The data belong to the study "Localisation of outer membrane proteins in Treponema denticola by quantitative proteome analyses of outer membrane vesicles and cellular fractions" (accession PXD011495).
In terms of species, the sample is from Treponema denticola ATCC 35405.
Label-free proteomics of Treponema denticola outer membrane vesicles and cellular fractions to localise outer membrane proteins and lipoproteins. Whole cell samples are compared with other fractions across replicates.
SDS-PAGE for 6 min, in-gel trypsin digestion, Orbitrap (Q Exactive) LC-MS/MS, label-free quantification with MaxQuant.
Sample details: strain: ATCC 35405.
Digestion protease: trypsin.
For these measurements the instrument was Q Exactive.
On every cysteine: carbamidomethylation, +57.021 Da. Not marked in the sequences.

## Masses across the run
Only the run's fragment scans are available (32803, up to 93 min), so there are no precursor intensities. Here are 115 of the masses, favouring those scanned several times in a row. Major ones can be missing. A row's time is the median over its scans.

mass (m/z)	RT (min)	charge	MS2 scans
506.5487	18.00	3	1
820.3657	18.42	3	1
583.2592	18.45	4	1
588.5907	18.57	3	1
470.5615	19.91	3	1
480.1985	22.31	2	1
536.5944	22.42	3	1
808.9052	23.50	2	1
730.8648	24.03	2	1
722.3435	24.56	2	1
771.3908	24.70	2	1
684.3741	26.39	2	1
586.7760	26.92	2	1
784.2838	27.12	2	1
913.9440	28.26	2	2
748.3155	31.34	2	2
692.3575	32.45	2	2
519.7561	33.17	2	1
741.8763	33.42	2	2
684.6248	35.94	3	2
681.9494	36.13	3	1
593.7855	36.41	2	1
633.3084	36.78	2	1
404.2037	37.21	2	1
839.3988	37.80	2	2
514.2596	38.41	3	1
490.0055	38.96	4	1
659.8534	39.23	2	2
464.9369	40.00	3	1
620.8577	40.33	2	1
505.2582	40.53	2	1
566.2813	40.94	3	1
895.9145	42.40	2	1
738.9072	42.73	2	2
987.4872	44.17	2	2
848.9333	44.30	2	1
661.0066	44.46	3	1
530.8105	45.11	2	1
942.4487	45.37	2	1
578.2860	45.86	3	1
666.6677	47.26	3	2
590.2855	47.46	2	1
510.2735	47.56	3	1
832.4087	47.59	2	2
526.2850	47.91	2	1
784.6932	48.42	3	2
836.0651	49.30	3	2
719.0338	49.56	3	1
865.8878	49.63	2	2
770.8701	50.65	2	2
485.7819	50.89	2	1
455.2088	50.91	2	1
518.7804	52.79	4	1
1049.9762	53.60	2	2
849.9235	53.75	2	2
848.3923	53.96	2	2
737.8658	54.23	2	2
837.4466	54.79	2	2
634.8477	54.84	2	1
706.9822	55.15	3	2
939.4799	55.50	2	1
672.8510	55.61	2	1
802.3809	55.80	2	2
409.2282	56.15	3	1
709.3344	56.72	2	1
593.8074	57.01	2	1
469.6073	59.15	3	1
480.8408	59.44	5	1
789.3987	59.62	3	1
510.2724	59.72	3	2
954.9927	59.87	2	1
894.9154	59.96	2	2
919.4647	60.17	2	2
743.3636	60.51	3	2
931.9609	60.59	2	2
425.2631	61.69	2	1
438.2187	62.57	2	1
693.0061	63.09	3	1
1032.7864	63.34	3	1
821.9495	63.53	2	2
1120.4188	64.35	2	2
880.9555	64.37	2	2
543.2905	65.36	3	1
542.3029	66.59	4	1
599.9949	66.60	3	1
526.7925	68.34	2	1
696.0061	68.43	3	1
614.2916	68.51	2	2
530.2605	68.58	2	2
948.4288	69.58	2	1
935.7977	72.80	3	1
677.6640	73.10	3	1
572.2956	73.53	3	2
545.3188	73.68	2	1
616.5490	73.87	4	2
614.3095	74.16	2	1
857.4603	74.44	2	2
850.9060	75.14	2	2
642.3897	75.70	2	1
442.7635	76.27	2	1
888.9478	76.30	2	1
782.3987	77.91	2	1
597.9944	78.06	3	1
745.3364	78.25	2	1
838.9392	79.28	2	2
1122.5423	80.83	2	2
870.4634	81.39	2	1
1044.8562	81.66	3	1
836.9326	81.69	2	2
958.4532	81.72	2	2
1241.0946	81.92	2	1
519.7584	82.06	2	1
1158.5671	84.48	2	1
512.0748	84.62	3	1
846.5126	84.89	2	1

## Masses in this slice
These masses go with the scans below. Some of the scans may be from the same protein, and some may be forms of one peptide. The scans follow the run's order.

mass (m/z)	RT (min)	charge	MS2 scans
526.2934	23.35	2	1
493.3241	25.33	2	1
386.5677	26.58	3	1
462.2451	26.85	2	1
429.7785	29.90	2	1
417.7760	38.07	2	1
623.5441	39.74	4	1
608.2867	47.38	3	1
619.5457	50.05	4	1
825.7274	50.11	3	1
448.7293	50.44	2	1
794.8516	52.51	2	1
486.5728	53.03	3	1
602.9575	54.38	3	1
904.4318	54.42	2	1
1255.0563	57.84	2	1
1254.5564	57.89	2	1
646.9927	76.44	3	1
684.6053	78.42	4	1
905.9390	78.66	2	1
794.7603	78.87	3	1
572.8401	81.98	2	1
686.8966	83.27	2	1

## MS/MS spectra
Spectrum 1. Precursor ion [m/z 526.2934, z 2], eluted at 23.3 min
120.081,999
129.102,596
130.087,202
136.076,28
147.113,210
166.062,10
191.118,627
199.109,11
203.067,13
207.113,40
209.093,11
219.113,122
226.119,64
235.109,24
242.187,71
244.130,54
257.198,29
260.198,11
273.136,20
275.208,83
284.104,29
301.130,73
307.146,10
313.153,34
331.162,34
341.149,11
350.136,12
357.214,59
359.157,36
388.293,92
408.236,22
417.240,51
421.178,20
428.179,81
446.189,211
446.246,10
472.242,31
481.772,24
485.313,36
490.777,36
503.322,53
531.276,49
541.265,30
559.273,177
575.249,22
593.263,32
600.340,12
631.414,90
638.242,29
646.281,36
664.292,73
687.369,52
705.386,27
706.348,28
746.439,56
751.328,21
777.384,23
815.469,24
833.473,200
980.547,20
Identified fragments: 147.113 y1 +K, 275.208 y2 +K, 388.293 y3 +L, 503.322 y4 +D, 631.414 y5 +K, 746.439 y6 +D, 833.473 y7 +S, 417.240 y7^2, 980.547 y8 +F, 490.777 y8^2, 219.113 b2 +AF, 421.178 b4 +SD, 664.292 b6 +KD, 777.384 b7 +L, 129.102 y1-18, 130.087 y1-17, 257.198 y2-18, 485.313 y4-18, 815.469 y7-18, 408.236 y7-18^2, 481.772 y8-18^2, 646.281 b6-18, 191.118 a2, 203.067 int SD, 207.113 int FS-28, 235.109 int FS, 242.187 int LK, 244.130 int DK, 313.153 int SDK-18, 331.162 int SDK, 350.136 int FSD, 357.214 int KDL, 359.157 int DKD, 446.189 int SDKD, 472.242 int DKDL, 120.081 imm(F)
Potential peptides:
1. AFSDKDLKK 0.99

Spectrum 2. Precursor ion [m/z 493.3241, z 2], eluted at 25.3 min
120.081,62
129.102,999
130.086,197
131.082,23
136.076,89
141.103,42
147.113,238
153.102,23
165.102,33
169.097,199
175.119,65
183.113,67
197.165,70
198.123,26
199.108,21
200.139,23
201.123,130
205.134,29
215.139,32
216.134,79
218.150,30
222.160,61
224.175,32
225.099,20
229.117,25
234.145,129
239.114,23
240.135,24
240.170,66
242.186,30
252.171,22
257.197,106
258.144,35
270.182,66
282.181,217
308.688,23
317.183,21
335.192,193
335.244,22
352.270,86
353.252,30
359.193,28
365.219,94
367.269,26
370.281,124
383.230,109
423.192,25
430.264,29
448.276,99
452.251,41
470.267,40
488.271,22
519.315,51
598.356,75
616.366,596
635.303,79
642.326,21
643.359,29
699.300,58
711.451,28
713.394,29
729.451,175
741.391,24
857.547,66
Identified fragments: 147.113 y1 +K, 234.145 y2 +S, 335.192 y3 +T, 448.276 y4 +L, 519.315 y5 +A, 616.366 y6 +P, 308.688 y6^2, 729.451 y7 +I, 857.547 y8 +K, 257.197 b2 +KK, 370.281 b3 +I, 129.102 y1-18, 130.086 y1-17, 216.134 y2-18, 317.183 y3-18, 430.264 y4-18, 598.356 y6-18, 240.170 b2-17, 352.270 b3-18, 353.252 b3-17, 141.103 int PA-28, 169.097 int PA, 215.139 int LT, 242.186 int KI, 282.181 int IPA, 383.230 int PALT
Potential peptides:
1. KKIPALTSK 0.99

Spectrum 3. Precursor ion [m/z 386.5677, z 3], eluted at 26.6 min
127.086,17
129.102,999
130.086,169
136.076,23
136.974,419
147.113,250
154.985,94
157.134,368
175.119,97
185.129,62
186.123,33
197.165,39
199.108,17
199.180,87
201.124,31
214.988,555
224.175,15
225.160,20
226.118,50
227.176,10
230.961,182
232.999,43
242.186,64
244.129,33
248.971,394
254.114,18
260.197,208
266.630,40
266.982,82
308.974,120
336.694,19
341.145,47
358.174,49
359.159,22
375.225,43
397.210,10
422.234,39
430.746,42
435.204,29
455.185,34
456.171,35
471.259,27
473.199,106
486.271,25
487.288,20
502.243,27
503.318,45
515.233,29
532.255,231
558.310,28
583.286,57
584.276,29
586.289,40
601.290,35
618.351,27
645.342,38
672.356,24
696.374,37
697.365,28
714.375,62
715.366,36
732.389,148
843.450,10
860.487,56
Identified fragments: 147.113 y1 +K, 260.197 y2 +L, 375.225 y3 +D, 503.318 y4 +K, 618.351 y5 +D, 732.389 y6 +N, 860.487 y7 +K, 430.746 y7^2, 487.288 y8^2 +I, 185.129 b2 +AL, 129.102 y1-18, 130.086 y1-17, 242.186 y2-18, 714.375 y6-18, 715.366 y6-17, 422.234 y7-17^2, 157.134 a2, 358.174 int KND, 359.159 int DKD, 471.259 int IKND, 473.199 int NDKD, 486.271 int KNDK
Potential peptides:
1. ALIKNDKDLK 0.99

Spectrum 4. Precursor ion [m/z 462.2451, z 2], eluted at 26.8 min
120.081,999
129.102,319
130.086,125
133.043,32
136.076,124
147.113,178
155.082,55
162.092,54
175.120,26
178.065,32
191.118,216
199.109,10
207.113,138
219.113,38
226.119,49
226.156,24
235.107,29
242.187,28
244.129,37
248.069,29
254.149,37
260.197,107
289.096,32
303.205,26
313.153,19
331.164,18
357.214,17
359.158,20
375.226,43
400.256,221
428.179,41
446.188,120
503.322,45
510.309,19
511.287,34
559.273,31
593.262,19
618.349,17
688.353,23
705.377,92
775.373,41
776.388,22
Against scan 1, the neutral mass is about 128.10 Da lighter. Shared peaks include scan 1's b2 and y1. Shifted by that mass: that scan's y3 to 260.197 (y2 here), y4 to 375.226 (y3 here), y5 to 503.322 (y4 here), y6 to 618.349 (y5 here), y7 to 705.377 (y6 here).
Identified fragments: 147.113 y1 +K, 260.197 y2 +L, 375.226 y3 +D, 503.322 y4 +K, 618.349 y5 +D, 705.377 y6 +S, 219.113 b2 +AF, 129.102 y1-18, 130.086 y1-17, 242.187 y2-18, 357.214 y3-18, 688.353 y6-17, 191.118 a2, 207.113 int FS-28, 235.107 int FS, 244.129 int DK, 313.153 int SDK-18, 331.164 int SDK, 359.158 int DKD, 446.188 int SDKD, 120.081 imm(F)
Potential peptides:
1. AFSDKDLK 0.99

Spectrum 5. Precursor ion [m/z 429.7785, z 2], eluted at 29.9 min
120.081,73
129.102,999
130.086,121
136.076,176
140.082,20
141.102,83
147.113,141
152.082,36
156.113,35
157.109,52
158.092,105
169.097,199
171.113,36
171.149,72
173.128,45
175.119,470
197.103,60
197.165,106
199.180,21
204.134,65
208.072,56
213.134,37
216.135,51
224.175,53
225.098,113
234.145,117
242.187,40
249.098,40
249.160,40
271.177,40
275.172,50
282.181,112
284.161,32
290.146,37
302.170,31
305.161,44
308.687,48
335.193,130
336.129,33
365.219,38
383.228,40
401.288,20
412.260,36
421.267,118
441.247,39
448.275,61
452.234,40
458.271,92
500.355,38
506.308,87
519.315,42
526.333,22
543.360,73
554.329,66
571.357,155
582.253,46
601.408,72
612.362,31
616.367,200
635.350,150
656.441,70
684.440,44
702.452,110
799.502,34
Identified fragments: 147.113 y1 +K, 234.145 y2 +S, 335.193 y3 +T, 448.275 y4 +L, 519.315 y5 +A, 616.367 y6 +P, 308.687 y6^2, 242.187 b2 +KI, 129.102 y1-18, 130.086 y1-17, 216.135 y2-18, 224.175 b2-18
Potential peptides:
1. KIPALTSK as its M+1 isotope 0.98
Probable second peptide in the scan: RTTVLIR, 2+, precursor 429.78. Ions: 175.119 y1, 401.288 y3, 458.271 b4, 500.355 y4, 571.357 b5, 601.408 y5, 684.440 b6, 702.452 y6

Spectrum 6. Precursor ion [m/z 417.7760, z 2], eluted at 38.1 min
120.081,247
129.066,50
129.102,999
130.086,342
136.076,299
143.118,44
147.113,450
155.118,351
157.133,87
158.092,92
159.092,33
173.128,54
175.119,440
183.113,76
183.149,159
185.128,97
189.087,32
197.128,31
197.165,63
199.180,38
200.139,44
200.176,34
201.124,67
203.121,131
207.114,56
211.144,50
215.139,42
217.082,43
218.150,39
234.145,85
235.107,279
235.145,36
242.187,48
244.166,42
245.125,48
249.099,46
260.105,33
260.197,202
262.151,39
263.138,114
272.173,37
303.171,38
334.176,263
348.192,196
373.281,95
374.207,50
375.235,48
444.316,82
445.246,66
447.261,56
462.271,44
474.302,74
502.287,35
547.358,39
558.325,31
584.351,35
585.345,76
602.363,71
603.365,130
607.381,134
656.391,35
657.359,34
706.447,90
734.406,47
Identified fragments: 147.113 y1 +K, 260.197 y2 +L, 373.281 y3 +L, 444.316 y4 +A, 607.381 y5 +Y, 706.447 y6 +V, 462.271 b4, 129.102 y1-18, 130.086 y1-17, 242.187 y2-18, 211.144 b2-17, 374.207 b3-17, 445.246 b4-17, 558.325 b5-17, 200.176 a2, 334.176 int VYA, 348.192 int YAL, 447.261 int VYAL, 136.076 imm(Y)
Potential peptides:
1. KVYALLK 0.99

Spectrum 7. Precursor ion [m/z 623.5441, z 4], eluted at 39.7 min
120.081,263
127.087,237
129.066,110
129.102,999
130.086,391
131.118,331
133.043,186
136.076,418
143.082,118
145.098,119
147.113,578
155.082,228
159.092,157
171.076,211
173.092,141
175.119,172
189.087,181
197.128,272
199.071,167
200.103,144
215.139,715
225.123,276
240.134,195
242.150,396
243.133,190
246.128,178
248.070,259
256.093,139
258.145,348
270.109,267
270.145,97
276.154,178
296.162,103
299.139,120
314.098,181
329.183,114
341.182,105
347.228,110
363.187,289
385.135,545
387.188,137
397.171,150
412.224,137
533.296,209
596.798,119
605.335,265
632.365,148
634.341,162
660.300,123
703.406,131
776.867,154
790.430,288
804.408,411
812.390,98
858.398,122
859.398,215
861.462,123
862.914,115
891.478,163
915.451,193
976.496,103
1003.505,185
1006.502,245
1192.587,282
Identified fragments: 147.113 y1 +K, 276.154 y2 +E, 533.296 y4 +KE, 634.341 y5 +T, 891.478 y7 +EK, 1006.502 y8 +D, 1192.587 y9 +W, 596.798 y9^2, 776.867 y12^2 +SCI, 812.390 y13^2 +A, 862.914 y14^2 +T, 242.150 b2 +LQ, 329.183 b3 +S, 129.102 y1-18, 130.086 y1-17, 258.145 y2-18, 387.188 y3-18, 225.123 b2-17, 412.224 b4-18, 660.300 b6-18, 133.043 imm(C(cam)), 159.092 imm(W)
Potential peptides:
1. LQSTM(ox)TSTASCIWDEKTKEEK as its M+2 isotope 0.99

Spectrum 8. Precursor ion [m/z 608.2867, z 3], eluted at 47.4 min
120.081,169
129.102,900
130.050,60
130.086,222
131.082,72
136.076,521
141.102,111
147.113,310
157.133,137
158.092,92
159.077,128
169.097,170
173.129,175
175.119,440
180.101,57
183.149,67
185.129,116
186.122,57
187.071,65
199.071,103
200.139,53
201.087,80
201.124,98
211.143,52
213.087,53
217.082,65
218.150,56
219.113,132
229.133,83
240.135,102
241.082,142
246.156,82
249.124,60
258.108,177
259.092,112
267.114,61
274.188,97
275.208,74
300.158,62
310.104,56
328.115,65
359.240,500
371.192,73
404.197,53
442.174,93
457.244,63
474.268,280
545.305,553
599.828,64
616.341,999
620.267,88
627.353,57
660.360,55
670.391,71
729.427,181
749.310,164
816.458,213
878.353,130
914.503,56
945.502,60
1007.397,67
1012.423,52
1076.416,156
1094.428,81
Identified fragments: 175.119 y1 +R, 246.156 y2 +A, 359.240 y3 +L, 474.268 y4 +D, 545.305 y5 +A, 616.341 y6 +A, 729.427 y7 +L, 816.458 y8 +S, 945.502 y9 +E, 404.197 b3 +KQM(ox), 620.267 b5 +SE, 749.310 b6 +E, 878.353 b7 +E, 1007.397 b8 +E, 1094.428 b9 +S, 158.092 y1-17, 457.244 y4-17, 300.158 y6-17^2, 240.135 b2-17, 120.081 b2-18^2, 1076.416 b9-18, 157.133 int LA-28, 159.077 int AD-28, 173.129 int SL-28, 185.129 int LA, 187.071 int AD, 199.071 int SE-18, 201.124 int SL, 217.082 int SE, 241.082 int EE-18, 258.108 int AAD, 259.092 int EE, 371.192 int LAAD
Potential peptides:
1. KQM(ox)SEEEESLAADLAR 0.99

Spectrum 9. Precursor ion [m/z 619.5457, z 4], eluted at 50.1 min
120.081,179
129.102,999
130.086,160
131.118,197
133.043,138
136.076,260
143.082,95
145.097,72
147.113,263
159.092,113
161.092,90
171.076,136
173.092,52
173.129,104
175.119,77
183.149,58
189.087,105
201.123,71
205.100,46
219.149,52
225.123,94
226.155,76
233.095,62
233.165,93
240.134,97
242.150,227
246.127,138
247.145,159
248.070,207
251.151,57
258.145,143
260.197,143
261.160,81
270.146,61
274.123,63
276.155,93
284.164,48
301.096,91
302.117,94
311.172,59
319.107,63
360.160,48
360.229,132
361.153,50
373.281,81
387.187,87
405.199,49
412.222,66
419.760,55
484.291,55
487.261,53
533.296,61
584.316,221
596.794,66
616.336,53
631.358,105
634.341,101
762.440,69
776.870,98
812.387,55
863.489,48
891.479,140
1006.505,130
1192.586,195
Identified fragments: 147.113 y1 +K, 276.155 y2 +E, 405.199 y3 +E, 533.296 y4 +K, 634.341 y5 +T, 762.440 y6 +K, 891.479 y7 +E, 1006.505 y8 +D, 1192.586 y9 +W, 596.794 y9^2, 776.870 y12^2 +SCI, 812.387 y13^2 +A, 242.150 b2 +LQ, 129.102 y1-18, 130.086 y1-17, 258.145 y2-18, 387.187 y3-18, 616.336 y5-18, 225.123 b2-17, 311.172 b3-18, 412.222 b4-18, 301.096 int ASC-18, 319.107 int ASC, 361.153 int SCI, 133.043 imm(C(cam)), 159.092 imm(W)
Potential peptides:
1. LQSTMTSTASCIWDEKTKEEK as its M+2 isotope 0.99

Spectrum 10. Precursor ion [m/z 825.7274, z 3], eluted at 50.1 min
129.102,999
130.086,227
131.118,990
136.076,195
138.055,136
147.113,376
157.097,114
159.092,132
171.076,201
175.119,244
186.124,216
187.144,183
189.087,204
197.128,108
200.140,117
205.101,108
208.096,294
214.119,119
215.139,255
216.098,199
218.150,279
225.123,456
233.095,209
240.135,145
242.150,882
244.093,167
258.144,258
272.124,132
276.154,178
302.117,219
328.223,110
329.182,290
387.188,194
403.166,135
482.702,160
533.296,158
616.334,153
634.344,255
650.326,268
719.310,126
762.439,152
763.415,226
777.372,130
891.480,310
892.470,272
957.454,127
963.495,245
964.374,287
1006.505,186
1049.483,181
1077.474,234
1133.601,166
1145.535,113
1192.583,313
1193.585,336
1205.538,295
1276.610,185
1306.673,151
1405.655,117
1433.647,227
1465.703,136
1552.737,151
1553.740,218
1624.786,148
Identified fragments: 147.113 y1 +K, 276.154 y2 +E, 533.296 y4 +KE, 634.344 y5 +T, 762.439 y6 +K, 891.480 y7 +E, 1006.505 y8 +D, 1192.583 y9 +W, 1465.703 y11 +CI, 1552.737 y12 +S, 242.150 b2 +LQ, 329.182 b3 +S, 129.102 y1-18, 130.086 y1-17, 258.144 y2-18, 387.188 y3-18, 616.334 y5-18, 225.123 b2-17, 159.092 imm(W), 1193.585 y9+i, 1553.740 y12+i
Potential peptides:
1. LQSTMTSTASCIWDEKTKEEK as its M+2 isotope 0.99

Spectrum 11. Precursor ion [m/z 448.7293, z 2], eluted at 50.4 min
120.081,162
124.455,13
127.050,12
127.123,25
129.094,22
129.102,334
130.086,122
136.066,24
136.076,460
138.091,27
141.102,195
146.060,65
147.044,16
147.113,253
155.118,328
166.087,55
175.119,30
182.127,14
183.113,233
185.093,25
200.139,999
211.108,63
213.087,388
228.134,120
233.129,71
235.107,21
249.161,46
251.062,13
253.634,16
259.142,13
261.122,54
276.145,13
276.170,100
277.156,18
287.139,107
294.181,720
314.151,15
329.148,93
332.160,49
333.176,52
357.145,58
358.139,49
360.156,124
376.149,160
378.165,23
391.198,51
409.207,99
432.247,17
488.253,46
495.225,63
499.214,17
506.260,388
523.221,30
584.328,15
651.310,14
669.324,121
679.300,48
Identified fragments: 147.113 y1 +K, 294.181 y2 +F, 409.207 y3 +D, 506.260 y4 +P, 253.634 y4^2, 669.324 y5 +Y, 228.134 b2 +NI, 391.198 b3 +Y, 488.253 b4 +P, 129.102 y1-18, 130.086 y1-17, 276.170 y2-18, 277.156 y2-17, 651.310 y5-18, 211.108 b2-17, 200.139 a2, 185.093 int PD-28, 213.087 int PD, 233.129 int YP-28, 261.122 int YP, 360.156 int PDF, 376.149 int YPD, 523.221 int YPDF, 120.081 imm(F), 136.076 imm(Y)
Potential peptides:
1. NIYPDFK 0.99

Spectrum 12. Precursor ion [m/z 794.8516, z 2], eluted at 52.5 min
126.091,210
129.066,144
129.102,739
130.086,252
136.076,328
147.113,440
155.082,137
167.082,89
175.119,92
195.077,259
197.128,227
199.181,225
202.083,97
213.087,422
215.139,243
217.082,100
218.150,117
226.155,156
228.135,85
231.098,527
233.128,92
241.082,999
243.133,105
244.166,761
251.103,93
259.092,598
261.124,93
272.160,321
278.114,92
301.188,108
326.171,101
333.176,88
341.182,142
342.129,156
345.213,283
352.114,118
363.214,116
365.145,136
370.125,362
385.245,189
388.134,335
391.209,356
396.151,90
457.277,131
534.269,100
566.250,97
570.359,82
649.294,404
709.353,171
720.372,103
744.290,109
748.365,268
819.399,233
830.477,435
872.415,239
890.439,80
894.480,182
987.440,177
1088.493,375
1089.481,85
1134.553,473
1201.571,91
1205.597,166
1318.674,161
Identified fragments: 147.113 y1 +K, 244.166 y2 +P, 345.213 y3 +T, 709.353 y6 +SNY, 872.415 y7 +Y, 987.440 y8 +D, 1088.493 y9 +T, 1201.571 y10 +I, 259.092 b2 +EE, 388.134 b3 +E, 129.102 y1-18, 130.086 y1-17, 226.155 y2-18, 241.082 b2-18, 370.125 b3-18, 231.098 a2, 197.128 int IT-18, 202.083 int SN, 215.139 int IT, 217.082 int TD, 243.133 int EI, 251.103 int YS, 278.114 int NY, 365.145 int YSN, 136.076 imm(Y)
Potential peptides:
1. EEEITDYSNYTPK 0.99

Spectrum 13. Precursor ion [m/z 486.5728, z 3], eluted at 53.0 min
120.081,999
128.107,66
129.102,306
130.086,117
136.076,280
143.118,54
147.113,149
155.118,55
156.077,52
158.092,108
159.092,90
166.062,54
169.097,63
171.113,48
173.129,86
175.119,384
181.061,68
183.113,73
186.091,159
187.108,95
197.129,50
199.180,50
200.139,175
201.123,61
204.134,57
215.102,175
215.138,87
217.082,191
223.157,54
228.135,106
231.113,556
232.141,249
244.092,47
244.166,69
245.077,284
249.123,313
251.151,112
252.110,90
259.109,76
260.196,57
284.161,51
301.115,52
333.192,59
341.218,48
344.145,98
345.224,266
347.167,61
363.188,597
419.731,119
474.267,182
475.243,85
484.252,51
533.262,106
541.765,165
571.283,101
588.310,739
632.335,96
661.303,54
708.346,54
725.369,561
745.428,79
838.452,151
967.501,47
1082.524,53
Identified fragments: 175.119 y1 +R, 345.224 y3 +GL, 474.267 y4 +E, 588.310 y5 +N, 725.369 y6 +H, 363.188 y6^2, 838.452 y7 +L, 419.731 y7^2, 967.501 y8 +E, 484.252 y8^2, 1082.524 y9 +D, 541.765 y9^2, 158.092 y1-17, 571.283 y5-17, 708.346 y6-17, 475.243 y8-18^2, 259.109 b2-18, 249.123 a2, 143.118 int GL-28, 171.113 int GL, 187.108 int VD-28, 215.102 int VD, 217.082 int DE-28, 223.157 int LH-28, 244.092 int NE, 245.077 int DE, 251.151 int LH, 252.110 int HN, 301.115 int NEG, 344.145 int VDE, 120.081 imm(F)
Potential peptides:
1. EFVDELHNEGLR 0.99

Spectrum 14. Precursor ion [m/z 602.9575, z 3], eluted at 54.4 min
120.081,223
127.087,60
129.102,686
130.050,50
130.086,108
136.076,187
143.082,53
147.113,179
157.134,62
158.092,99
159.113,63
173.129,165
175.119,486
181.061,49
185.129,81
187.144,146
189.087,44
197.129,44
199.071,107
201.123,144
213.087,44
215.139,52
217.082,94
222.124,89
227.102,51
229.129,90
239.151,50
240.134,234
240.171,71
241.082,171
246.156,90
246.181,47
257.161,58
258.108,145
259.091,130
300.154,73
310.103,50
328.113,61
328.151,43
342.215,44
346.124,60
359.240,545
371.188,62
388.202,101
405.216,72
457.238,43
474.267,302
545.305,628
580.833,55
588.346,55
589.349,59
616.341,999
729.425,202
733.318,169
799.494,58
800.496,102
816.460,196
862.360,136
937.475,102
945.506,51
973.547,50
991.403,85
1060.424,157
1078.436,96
Compared with scan 8, the neutral mass is about 15.99 Da lighter. The peaks in common include scan 8's y2, y3, y4, y5, y6, y7, y8 and y9. Shifted by that mass: scan 8's b3 to 388.202, b6 to 733.318, b7 to 862.360, b8 to 991.403, b9 to 1078.436.
Identified fragments: 175.119 y1 +R, 246.156 y2 +A, 359.240 y3 +L, 474.267 y4 +D, 545.305 y5 +A, 616.341 y6 +A, 729.425 y7 +L, 816.460 y8 +S, 945.506 y9 +E, 257.161 b2 +KQ, 388.202 b3 +M, 733.318 b6 +SEE, 862.360 b7 +E, 991.403 b8 +E, 1078.436 b9 +S, 158.092 y1-17, 229.129 y2-17, 342.215 y3-17, 457.238 y4-17, 239.151 b2-18, 240.134 b2-17, 120.081 b2-18^2, 1060.424 b9-18, 143.082 int AA, 157.134 int LA-28, 173.129 int SL-28, 185.129 int LA, 189.087 int SE-28, 199.071 int SE-18, 201.123 int SL, 217.082 int SE, 241.082 int EE-18, 258.108 int AAD, 259.091 int EE, 300.154 int ADL, 328.113 int SEE-18, 346.124 int SEE
Potential peptides:
1. KQMSEEEESLAADLAR 0.99

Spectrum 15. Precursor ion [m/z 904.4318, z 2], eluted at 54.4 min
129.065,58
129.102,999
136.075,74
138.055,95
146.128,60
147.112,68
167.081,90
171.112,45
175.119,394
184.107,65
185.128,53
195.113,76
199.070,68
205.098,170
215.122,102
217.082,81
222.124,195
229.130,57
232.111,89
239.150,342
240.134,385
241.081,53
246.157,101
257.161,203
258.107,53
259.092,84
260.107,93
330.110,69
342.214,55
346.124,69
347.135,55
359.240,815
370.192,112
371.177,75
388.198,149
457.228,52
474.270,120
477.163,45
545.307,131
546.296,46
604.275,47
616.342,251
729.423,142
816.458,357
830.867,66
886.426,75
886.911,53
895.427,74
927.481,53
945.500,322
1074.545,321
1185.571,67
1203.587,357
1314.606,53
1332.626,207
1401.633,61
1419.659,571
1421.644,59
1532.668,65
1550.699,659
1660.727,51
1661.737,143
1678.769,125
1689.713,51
Identified fragments: 175.119 y1 +R, 246.157 y2 +A, 359.240 y3 +L, 474.270 y4 +D, 545.307 y5 +A, 616.342 y6 +A, 729.423 y7 +L, 816.458 y8 +S, 945.500 y9 +E, 1074.545 y10 +E, 1203.587 y11 +E, 1332.626 y12 +E, 1419.659 y13 +S, 1550.699 y14 +M, 1678.769 y15 +Q, 257.161 b2 +KQ, 388.198 b3 +M, 604.275 b5 +SE, 229.130 y2-17, 342.214 y3-17, 927.481 y9-18, 1185.571 y11-18, 1314.606 y12-18, 1661.737 y15-17, 239.150 b2-18, 240.134 b2-17, 370.192 b3-18, 371.177 b3-17, 457.228 b4-18, 895.427 precursor-17^2, 185.128 int LA, 199.070 int SE-18, 217.082 int SE, 232.111 int QM-28, 241.081 int EE-18, 258.107 int AAD, 259.092 int EE, 260.107 int QM, 346.124 int SEE, 477.163 int MSEE
Potential peptides:
1. KQMSEEEESLAADLAR as its M+1 isotope 0.99

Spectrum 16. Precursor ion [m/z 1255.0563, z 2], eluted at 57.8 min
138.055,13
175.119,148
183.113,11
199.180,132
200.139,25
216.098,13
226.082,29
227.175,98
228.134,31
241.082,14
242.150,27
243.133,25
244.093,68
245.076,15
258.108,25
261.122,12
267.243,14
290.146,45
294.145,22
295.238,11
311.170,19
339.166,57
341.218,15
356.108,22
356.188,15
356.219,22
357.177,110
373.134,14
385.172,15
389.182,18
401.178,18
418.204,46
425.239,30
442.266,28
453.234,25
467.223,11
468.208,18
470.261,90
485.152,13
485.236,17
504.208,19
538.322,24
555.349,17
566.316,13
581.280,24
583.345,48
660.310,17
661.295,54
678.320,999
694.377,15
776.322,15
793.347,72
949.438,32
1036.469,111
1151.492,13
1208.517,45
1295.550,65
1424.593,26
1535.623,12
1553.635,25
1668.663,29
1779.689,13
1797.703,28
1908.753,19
Identified fragments: 175.119 y1 +R, 290.146 y2 +D, 418.204 y3 +Q, 678.320 y5 +PY, 793.347 y6 +D, 949.438 y8 +GV, 1036.469 y9 +S, 1151.492 y10 +D, 1208.517 y11 +G, 1295.550 y12 +S, 1424.593 y13 +E, 1553.635 y14 +E, 1668.663 y15 +D, 1797.703 y16 +E, 227.175 b2 +II, 356.219 b3 +E, 470.261 b4 +N, 583.345 b5 +L, 401.178 y3-17, 660.310 y5-18, 661.295 y5-17, 776.322 y6-17, 1535.623 y14-18, 1779.689 y16-18, 1908.753 y17-17, 453.234 b4-17, 566.316 b5-17, 694.377 b6-17, 199.180 a2, 442.266 a4, 555.349 a5, 200.139 int NL-28, 216.098 int EN-28, 226.082 int EN-18, 228.134 int NL, 242.150 int LQ, 243.133 int IE, 244.093 int EN, 245.076 int ED, 258.108 int QE, 261.122 int PY, 339.166 int IEN-18, 357.177 int IEN, 373.134 int QED, 389.182 int PYQ, 485.236 int ENLQ, 504.208 int DPYQ
Potential peptides:
1. IIENLQEDEESGDSGVDPYQDR as its M+1 isotope 0.99

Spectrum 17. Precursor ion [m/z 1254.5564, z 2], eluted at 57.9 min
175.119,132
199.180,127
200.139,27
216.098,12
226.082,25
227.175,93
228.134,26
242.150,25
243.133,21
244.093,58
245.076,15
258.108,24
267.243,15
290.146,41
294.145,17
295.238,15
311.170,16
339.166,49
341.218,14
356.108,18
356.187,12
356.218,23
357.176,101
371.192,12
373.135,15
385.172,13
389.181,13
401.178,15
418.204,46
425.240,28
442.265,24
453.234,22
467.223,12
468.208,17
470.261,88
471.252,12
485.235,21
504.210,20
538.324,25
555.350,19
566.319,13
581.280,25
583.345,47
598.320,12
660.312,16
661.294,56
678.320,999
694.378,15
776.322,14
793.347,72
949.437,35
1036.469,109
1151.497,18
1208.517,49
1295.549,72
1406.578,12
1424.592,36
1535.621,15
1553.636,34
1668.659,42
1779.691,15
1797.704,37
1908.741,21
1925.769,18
Identified fragments: 175.119 y1 +R, 290.146 y2 +D, 418.204 y3 +Q, 678.320 y5 +PY, 793.347 y6 +D, 949.437 y8 +GV, 1036.469 y9 +S, 1151.497 y10 +D, 1208.517 y11 +G, 1295.549 y12 +S, 1424.592 y13 +E, 1553.636 y14 +E, 1668.659 y15 +D, 1797.704 y16 +E, 1925.769 y17 +Q, 227.175 b2 +II, 356.218 b3 +E, 470.261 b4 +N, 583.345 b5 +L, 401.178 y3-17, 660.312 y5-18, 661.294 y5-17, 776.322 y6-17, 1406.578 y13-18, 1535.621 y14-18, 1779.691 y16-18, 1908.741 y17-17, 453.234 b4-17, 566.319 b5-17, 694.378 b6-17, 199.180 a2, 442.265 a4, 555.350 a5, 200.139 int NL-28, 216.098 int EN-28, 226.082 int EN-18, 228.134 int NL, 242.150 int LQ, 243.133 int IE, 244.093 int EN, 245.076 int ED, 258.108 int QE, 339.166 int IEN-18, 357.176 int IEN, 371.192 int LQE, 373.135 int QED, 389.181 int PYQ, 485.235 int ENLQ, 504.210 int DPYQ
Potential peptides:
1. IIENLQEDEESGDSGVDPYQDR 0.99

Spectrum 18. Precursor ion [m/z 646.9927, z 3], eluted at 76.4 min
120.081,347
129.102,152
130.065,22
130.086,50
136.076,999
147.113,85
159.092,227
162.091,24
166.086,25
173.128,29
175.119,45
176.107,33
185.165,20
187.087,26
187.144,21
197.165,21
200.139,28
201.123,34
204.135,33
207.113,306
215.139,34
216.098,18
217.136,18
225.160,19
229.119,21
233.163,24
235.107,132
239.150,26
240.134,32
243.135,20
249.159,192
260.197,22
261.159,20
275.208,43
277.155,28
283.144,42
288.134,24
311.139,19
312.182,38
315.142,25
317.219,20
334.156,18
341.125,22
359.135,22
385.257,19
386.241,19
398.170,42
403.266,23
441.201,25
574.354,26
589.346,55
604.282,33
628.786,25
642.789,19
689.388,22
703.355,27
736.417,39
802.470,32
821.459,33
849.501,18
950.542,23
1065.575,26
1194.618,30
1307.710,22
Identified fragments: 147.113 y1 +K, 275.208 y2 +K, 403.266 y3 +Q, 589.346 y4 +W, 736.417 y5 +F, 849.501 y6 +L, 950.542 y7 +T, 1065.575 y8 +D, 1194.618 y9 +E, 1307.710 y10 +L, 235.107 b2 +YA, 129.102 y1-18, 130.086 y1-17, 385.257 y3-18, 386.241 y3-17, 207.113 a2, 187.144 int TL-28, 215.139 int TL, 233.163 int LF-28, 243.135 int LE, 249.159 int YL-28, 261.159 int LF, 277.155 int YL, 283.144 int FY-28, 311.139 int FY, 334.156 int FW, 398.170 int SFY, 120.081 imm(F), 136.076 imm(Y), 159.092 imm(W)
Potential peptides:
1. YASFYLEDTLFWQKK 0.99

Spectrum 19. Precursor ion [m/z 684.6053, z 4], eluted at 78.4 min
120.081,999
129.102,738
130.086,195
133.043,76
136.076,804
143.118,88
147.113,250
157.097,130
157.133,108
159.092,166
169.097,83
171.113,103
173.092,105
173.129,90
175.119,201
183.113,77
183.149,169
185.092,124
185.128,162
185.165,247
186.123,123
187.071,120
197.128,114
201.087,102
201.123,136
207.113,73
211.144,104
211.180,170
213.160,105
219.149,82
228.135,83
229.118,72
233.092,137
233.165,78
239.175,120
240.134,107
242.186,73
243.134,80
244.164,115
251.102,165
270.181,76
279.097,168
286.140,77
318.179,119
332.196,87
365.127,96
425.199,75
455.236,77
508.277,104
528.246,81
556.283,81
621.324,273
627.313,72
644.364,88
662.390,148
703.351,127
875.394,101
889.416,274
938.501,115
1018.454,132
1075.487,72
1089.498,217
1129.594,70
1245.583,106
Identified fragments: 147.113 y1 +K, 229.118 b2 +LD, 129.102 y1-18, 130.086 y1-17, 201.123 a2, 120.081 imm(F), 136.076 imm(Y), 159.092 imm(W)
Potential peptides:
1. LDYAWEYGADAAYIGLKNFSLRAK 0.35
2. KIDSSLVCGFLVDSWDLHPAAYLK as its M+1 isotope 0.20
The fragments do not clearly separate these candidates.

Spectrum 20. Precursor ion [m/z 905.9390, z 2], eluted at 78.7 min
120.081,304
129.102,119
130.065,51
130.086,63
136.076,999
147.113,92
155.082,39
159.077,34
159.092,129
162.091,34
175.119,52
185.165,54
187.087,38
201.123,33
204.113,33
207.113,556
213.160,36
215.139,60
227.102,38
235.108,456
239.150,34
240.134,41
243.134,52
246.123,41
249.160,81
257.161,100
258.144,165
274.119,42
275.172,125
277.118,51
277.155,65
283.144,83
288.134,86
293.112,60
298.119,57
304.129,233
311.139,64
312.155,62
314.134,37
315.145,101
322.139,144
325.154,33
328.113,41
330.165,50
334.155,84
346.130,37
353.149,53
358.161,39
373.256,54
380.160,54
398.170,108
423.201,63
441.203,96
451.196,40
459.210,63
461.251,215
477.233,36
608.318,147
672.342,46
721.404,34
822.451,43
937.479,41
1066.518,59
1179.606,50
Compared with scan 18, this peptide measures about 128.09 Da lighter. Recurring here: scan 18's b2 and y1. Moved by the same mass: that scan's y3 to 275.172 (y2 here), y4 to 461.251 (y3 here), y5 to 608.318 (y4 here), y6 to 721.404 (y5 here), y7 to 822.451 (y6 here).
Identified fragments: 147.113 y1 +K, 275.172 y2 +Q, 461.251 y3 +W, 608.318 y4 +F, 721.404 y5 +L, 822.451 y6 +T, 937.479 y7 +D, 1066.518 y8 +E, 1179.606 y9 +L, 235.108 b2 +YA, 322.139 b3 +S, 129.102 y1-18, 130.086 y1-17, 257.161 y2-18, 258.144 y2-17, 304.129 b3-18, 451.196 b4-18, 207.113 a2, 159.077 int AS, 215.139 int TL, 243.134 int LE, 249.160 int YL-28, 277.155 int YL, 283.144 int FY-28, 311.139 int FY, 312.155 int DTL-18, 315.145 int WQ, 330.165 int DTL, 334.155 int FW, 358.161 int LED, 380.160 int SFY-18, 398.170 int SFY, 459.210 int LEDT, 477.233 int DTLF, 120.081 imm(F), 136.076 imm(Y), 159.092 imm(W)
Potential peptides:
1. YASFYLEDTLFWQK 0.99

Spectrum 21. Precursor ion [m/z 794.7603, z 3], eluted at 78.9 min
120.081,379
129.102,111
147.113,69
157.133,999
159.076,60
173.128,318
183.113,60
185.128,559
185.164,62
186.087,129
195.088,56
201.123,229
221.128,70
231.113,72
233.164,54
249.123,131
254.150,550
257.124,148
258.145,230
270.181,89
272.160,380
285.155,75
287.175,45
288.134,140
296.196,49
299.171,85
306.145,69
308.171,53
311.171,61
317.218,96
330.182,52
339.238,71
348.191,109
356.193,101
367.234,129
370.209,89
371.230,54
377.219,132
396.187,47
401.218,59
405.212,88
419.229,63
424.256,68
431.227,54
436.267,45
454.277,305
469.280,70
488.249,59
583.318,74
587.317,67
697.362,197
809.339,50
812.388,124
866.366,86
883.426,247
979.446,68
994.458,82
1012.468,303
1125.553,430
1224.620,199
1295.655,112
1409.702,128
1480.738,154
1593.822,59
Identified fragments: 147.113 y1 +K, 317.218 y3 +GL, 454.277 y4 +H, 583.318 y5 +E, 697.362 y6 +N, 812.388 y7 +D, 883.426 y8 +A, 1012.468 y9 +E, 1125.553 y10 +I, 1224.620 y11 +V, 1295.655 y12 +A, 1409.702 y13 +N, 1480.738 y14 +A, 1593.822 y15 +I, 185.128 b2 +AI, 272.160 b3 +S, 129.102 y1-18, 436.267 y4-18, 994.458 y9-18, 254.150 b3-18, 367.234 b4-18, 157.133 a2, 159.076 int TG, 173.128 int IS-28, 183.113 int IS-18, 186.087 int AN, 195.088 int HG, 201.123 int IS, 221.128 int FT-28, 231.113 int FT-18, 249.123 int FT, 257.124 int ANA, 258.145 int TGV, 270.181 int GVI, 285.155 int NAV, 288.134 int FTG-18, 299.171 int IAN, 306.145 int FTG, 308.171 int HGL, 330.182 int SLF-18, 348.191 int SLF, 356.193 int ANAV, 370.209 int IANA, 371.230 int TGVI, 405.212 int FTGV, 419.229 int LFTG, 120.081 imm(F)
Potential peptides:
1. AISLFTGVIANAVIEADNEHGLK 0.99

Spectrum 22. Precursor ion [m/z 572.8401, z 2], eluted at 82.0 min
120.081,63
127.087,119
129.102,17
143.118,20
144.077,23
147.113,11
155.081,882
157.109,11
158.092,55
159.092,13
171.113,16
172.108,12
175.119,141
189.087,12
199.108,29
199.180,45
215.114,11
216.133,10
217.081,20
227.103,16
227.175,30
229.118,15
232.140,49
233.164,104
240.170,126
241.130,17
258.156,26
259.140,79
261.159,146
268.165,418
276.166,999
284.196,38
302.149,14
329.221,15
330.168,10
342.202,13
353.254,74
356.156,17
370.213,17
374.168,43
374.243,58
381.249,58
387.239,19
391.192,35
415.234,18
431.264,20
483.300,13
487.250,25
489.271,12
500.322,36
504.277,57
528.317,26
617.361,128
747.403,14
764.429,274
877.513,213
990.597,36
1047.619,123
Identified fragments: 175.119 y1 +R, 276.166 y2 +T, 391.192 y3 +D, 504.277 y4 +I, 617.361 y5 +I, 764.429 y6 +F, 877.513 y7 +L, 990.597 y8 +I, 1047.619 y9 +G, 155.081 b2 +PG, 268.165 b3 +I, 381.249 b4 +L, 528.317 b5 +F, 157.109 y1-18, 158.092 y1-17, 258.156 y2-18, 259.140 y2-17, 374.168 y3-17, 487.250 y4-17, 747.403 y6-17, 127.087 a2, 240.170 a3, 353.254 a4, 500.322 a5, 143.118 int GI-28, 171.113 int GI, 189.087 int DT-28, 199.180 int IL-28, 217.081 int DT, 227.175 int IL, 229.118 int ID, 233.164 int LF-28, 261.159 int LF, 284.196 int GIL, 330.168 int IDT, 342.202 int IID, 374.243 int ILF, 431.264 int GILF, 489.271 int FIID, 120.081 imm(F)
Potential peptides:
1. PGILFIIDTR 0.99

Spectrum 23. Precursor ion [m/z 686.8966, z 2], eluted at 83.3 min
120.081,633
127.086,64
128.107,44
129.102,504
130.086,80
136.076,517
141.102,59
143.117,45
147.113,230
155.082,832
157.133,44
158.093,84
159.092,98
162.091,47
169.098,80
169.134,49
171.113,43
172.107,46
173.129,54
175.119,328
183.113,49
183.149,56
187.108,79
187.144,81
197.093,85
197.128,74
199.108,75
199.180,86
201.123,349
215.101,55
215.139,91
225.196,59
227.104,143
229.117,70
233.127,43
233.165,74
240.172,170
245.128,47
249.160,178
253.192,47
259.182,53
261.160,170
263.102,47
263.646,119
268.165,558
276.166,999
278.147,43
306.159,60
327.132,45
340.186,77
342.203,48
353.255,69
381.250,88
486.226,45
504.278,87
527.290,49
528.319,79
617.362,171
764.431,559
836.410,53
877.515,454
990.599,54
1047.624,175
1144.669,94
Relative to scan 22, this peptide measures about 228.11 Da heavier. Recurring here: scan 22's y1, y2, y4, y5, y6, y7, y8 and y9.
Identified fragments: 175.119 y1 +R, 276.166 y2 +T, 504.278 y4 +ID, 617.362 y5 +I, 764.431 y6 +F, 877.515 y7 +L, 990.599 y8 +I, 1047.624 y9 +G, 1144.669 y10 +P, 229.117 b2 +DL, 158.093 y1-17, 201.123 a2, 127.086 int PG-28, 143.117 int GI-28, 155.082 int PG, 171.113 int GI, 233.165 int LF-28, 261.160 int LF, 268.165 int LPG, 342.203 int IID, 381.250 int LPGI, 528.319 int PGILF, 120.081 imm(F)
Potential peptides:
1. DLPGILFIIDTR 0.99

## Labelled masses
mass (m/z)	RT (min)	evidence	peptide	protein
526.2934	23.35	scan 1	AFSDKDLKK	Oligoendopeptidase F, putative (Q73L64)
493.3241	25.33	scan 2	KKIPALTSK	Oligoendopeptidase F, putative (Q73L64)
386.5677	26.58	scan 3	ALIKNDKDLK	Oligoendopeptidase F, putative (Q73L64)
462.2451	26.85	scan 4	AFSDKDLK	Oligoendopeptidase F, putative (Q73L64)
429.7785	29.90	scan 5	KIPALTSK as its M+1 isotope	Oligoendopeptidase F, putative (Q73L64)
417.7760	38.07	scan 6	KVYALLK	Glycerophosphoryl diester phosphodiesterase family protein (Q73P42)
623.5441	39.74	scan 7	LQSTM(ox)TSTASCIWDEKTKEEK as its M+2 isotope	Oligoendopeptidase F, putative (Q73L64)
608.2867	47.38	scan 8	KQM(ox)SEEEESLAADLAR	Oligoendopeptidase F, putative (Q73L64)
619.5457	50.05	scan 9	LQSTMTSTASCIWDEKTKEEK as its M+2 isotope	Oligoendopeptidase F, putative (Q73L64)
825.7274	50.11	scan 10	LQSTMTSTASCIWDEKTKEEK as its M+2 isotope	Oligoendopeptidase F, putative (Q73L64)
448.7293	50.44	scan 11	NIYPDFK	Oligoendopeptidase F, putative (Q73L64)
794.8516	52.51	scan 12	EEEITDYSNYTPK	rpsB
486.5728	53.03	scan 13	EFVDELHNEGLR	Glycerophosphoryl diester phosphodiesterase family protein (Q73P42)
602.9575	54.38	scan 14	KQMSEEEESLAADLAR	Oligoendopeptidase F, putative (Q73L64)
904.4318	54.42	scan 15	KQMSEEEESLAADLAR as its M+1 isotope	Oligoendopeptidase F, putative (Q73L64)
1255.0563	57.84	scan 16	IIENLQEDEESGDSGVDPYQDR as its M+1 isotope	rpsB
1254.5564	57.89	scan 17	IIENLQEDEESGDSGVDPYQDR	rpsB
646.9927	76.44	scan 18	YASFYLEDTLFWQKK	Oligoendopeptidase F, putative (Q73L64)
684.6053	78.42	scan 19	LDYAWEYGADAAYIGLKNFSLRAK (only a guess)	-
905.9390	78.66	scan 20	YASFYLEDTLFWQK	Oligoendopeptidase F, putative (Q73L64)
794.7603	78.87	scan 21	AISLFTGVIANAVIEADNEHGLK	rpsB
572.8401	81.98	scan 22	PGILFIIDTR	rpsB
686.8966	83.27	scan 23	DLPGILFIIDTR	rpsB

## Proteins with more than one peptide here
- Scans 1, 2, 3, 4, 5, 7, 8, 9, 10, 11, 14, 15, 18 and 20: 10 peptides of Oligoendopeptidase F, putative (TDE_2001, Q73L64). These scans cover residues 13-19, 28-36, 43-51, 121-160 and 169-189 of its 597 residues.
- Scans 6 and 13: 2 peptides of Glycerophosphoryl diester phosphodiesterase family protein (TDE_0957, Q73P42). These scans cover residues 132-138 and 201-212 of its 247 residues.
- Scans 12, 16, 17, 21, 22 and 23: 5 peptides of Small ribosomal subunit protein uS2 (rpsB, Q73K75). These scans cover residues 156-167 and 209-266 of its 291 residues.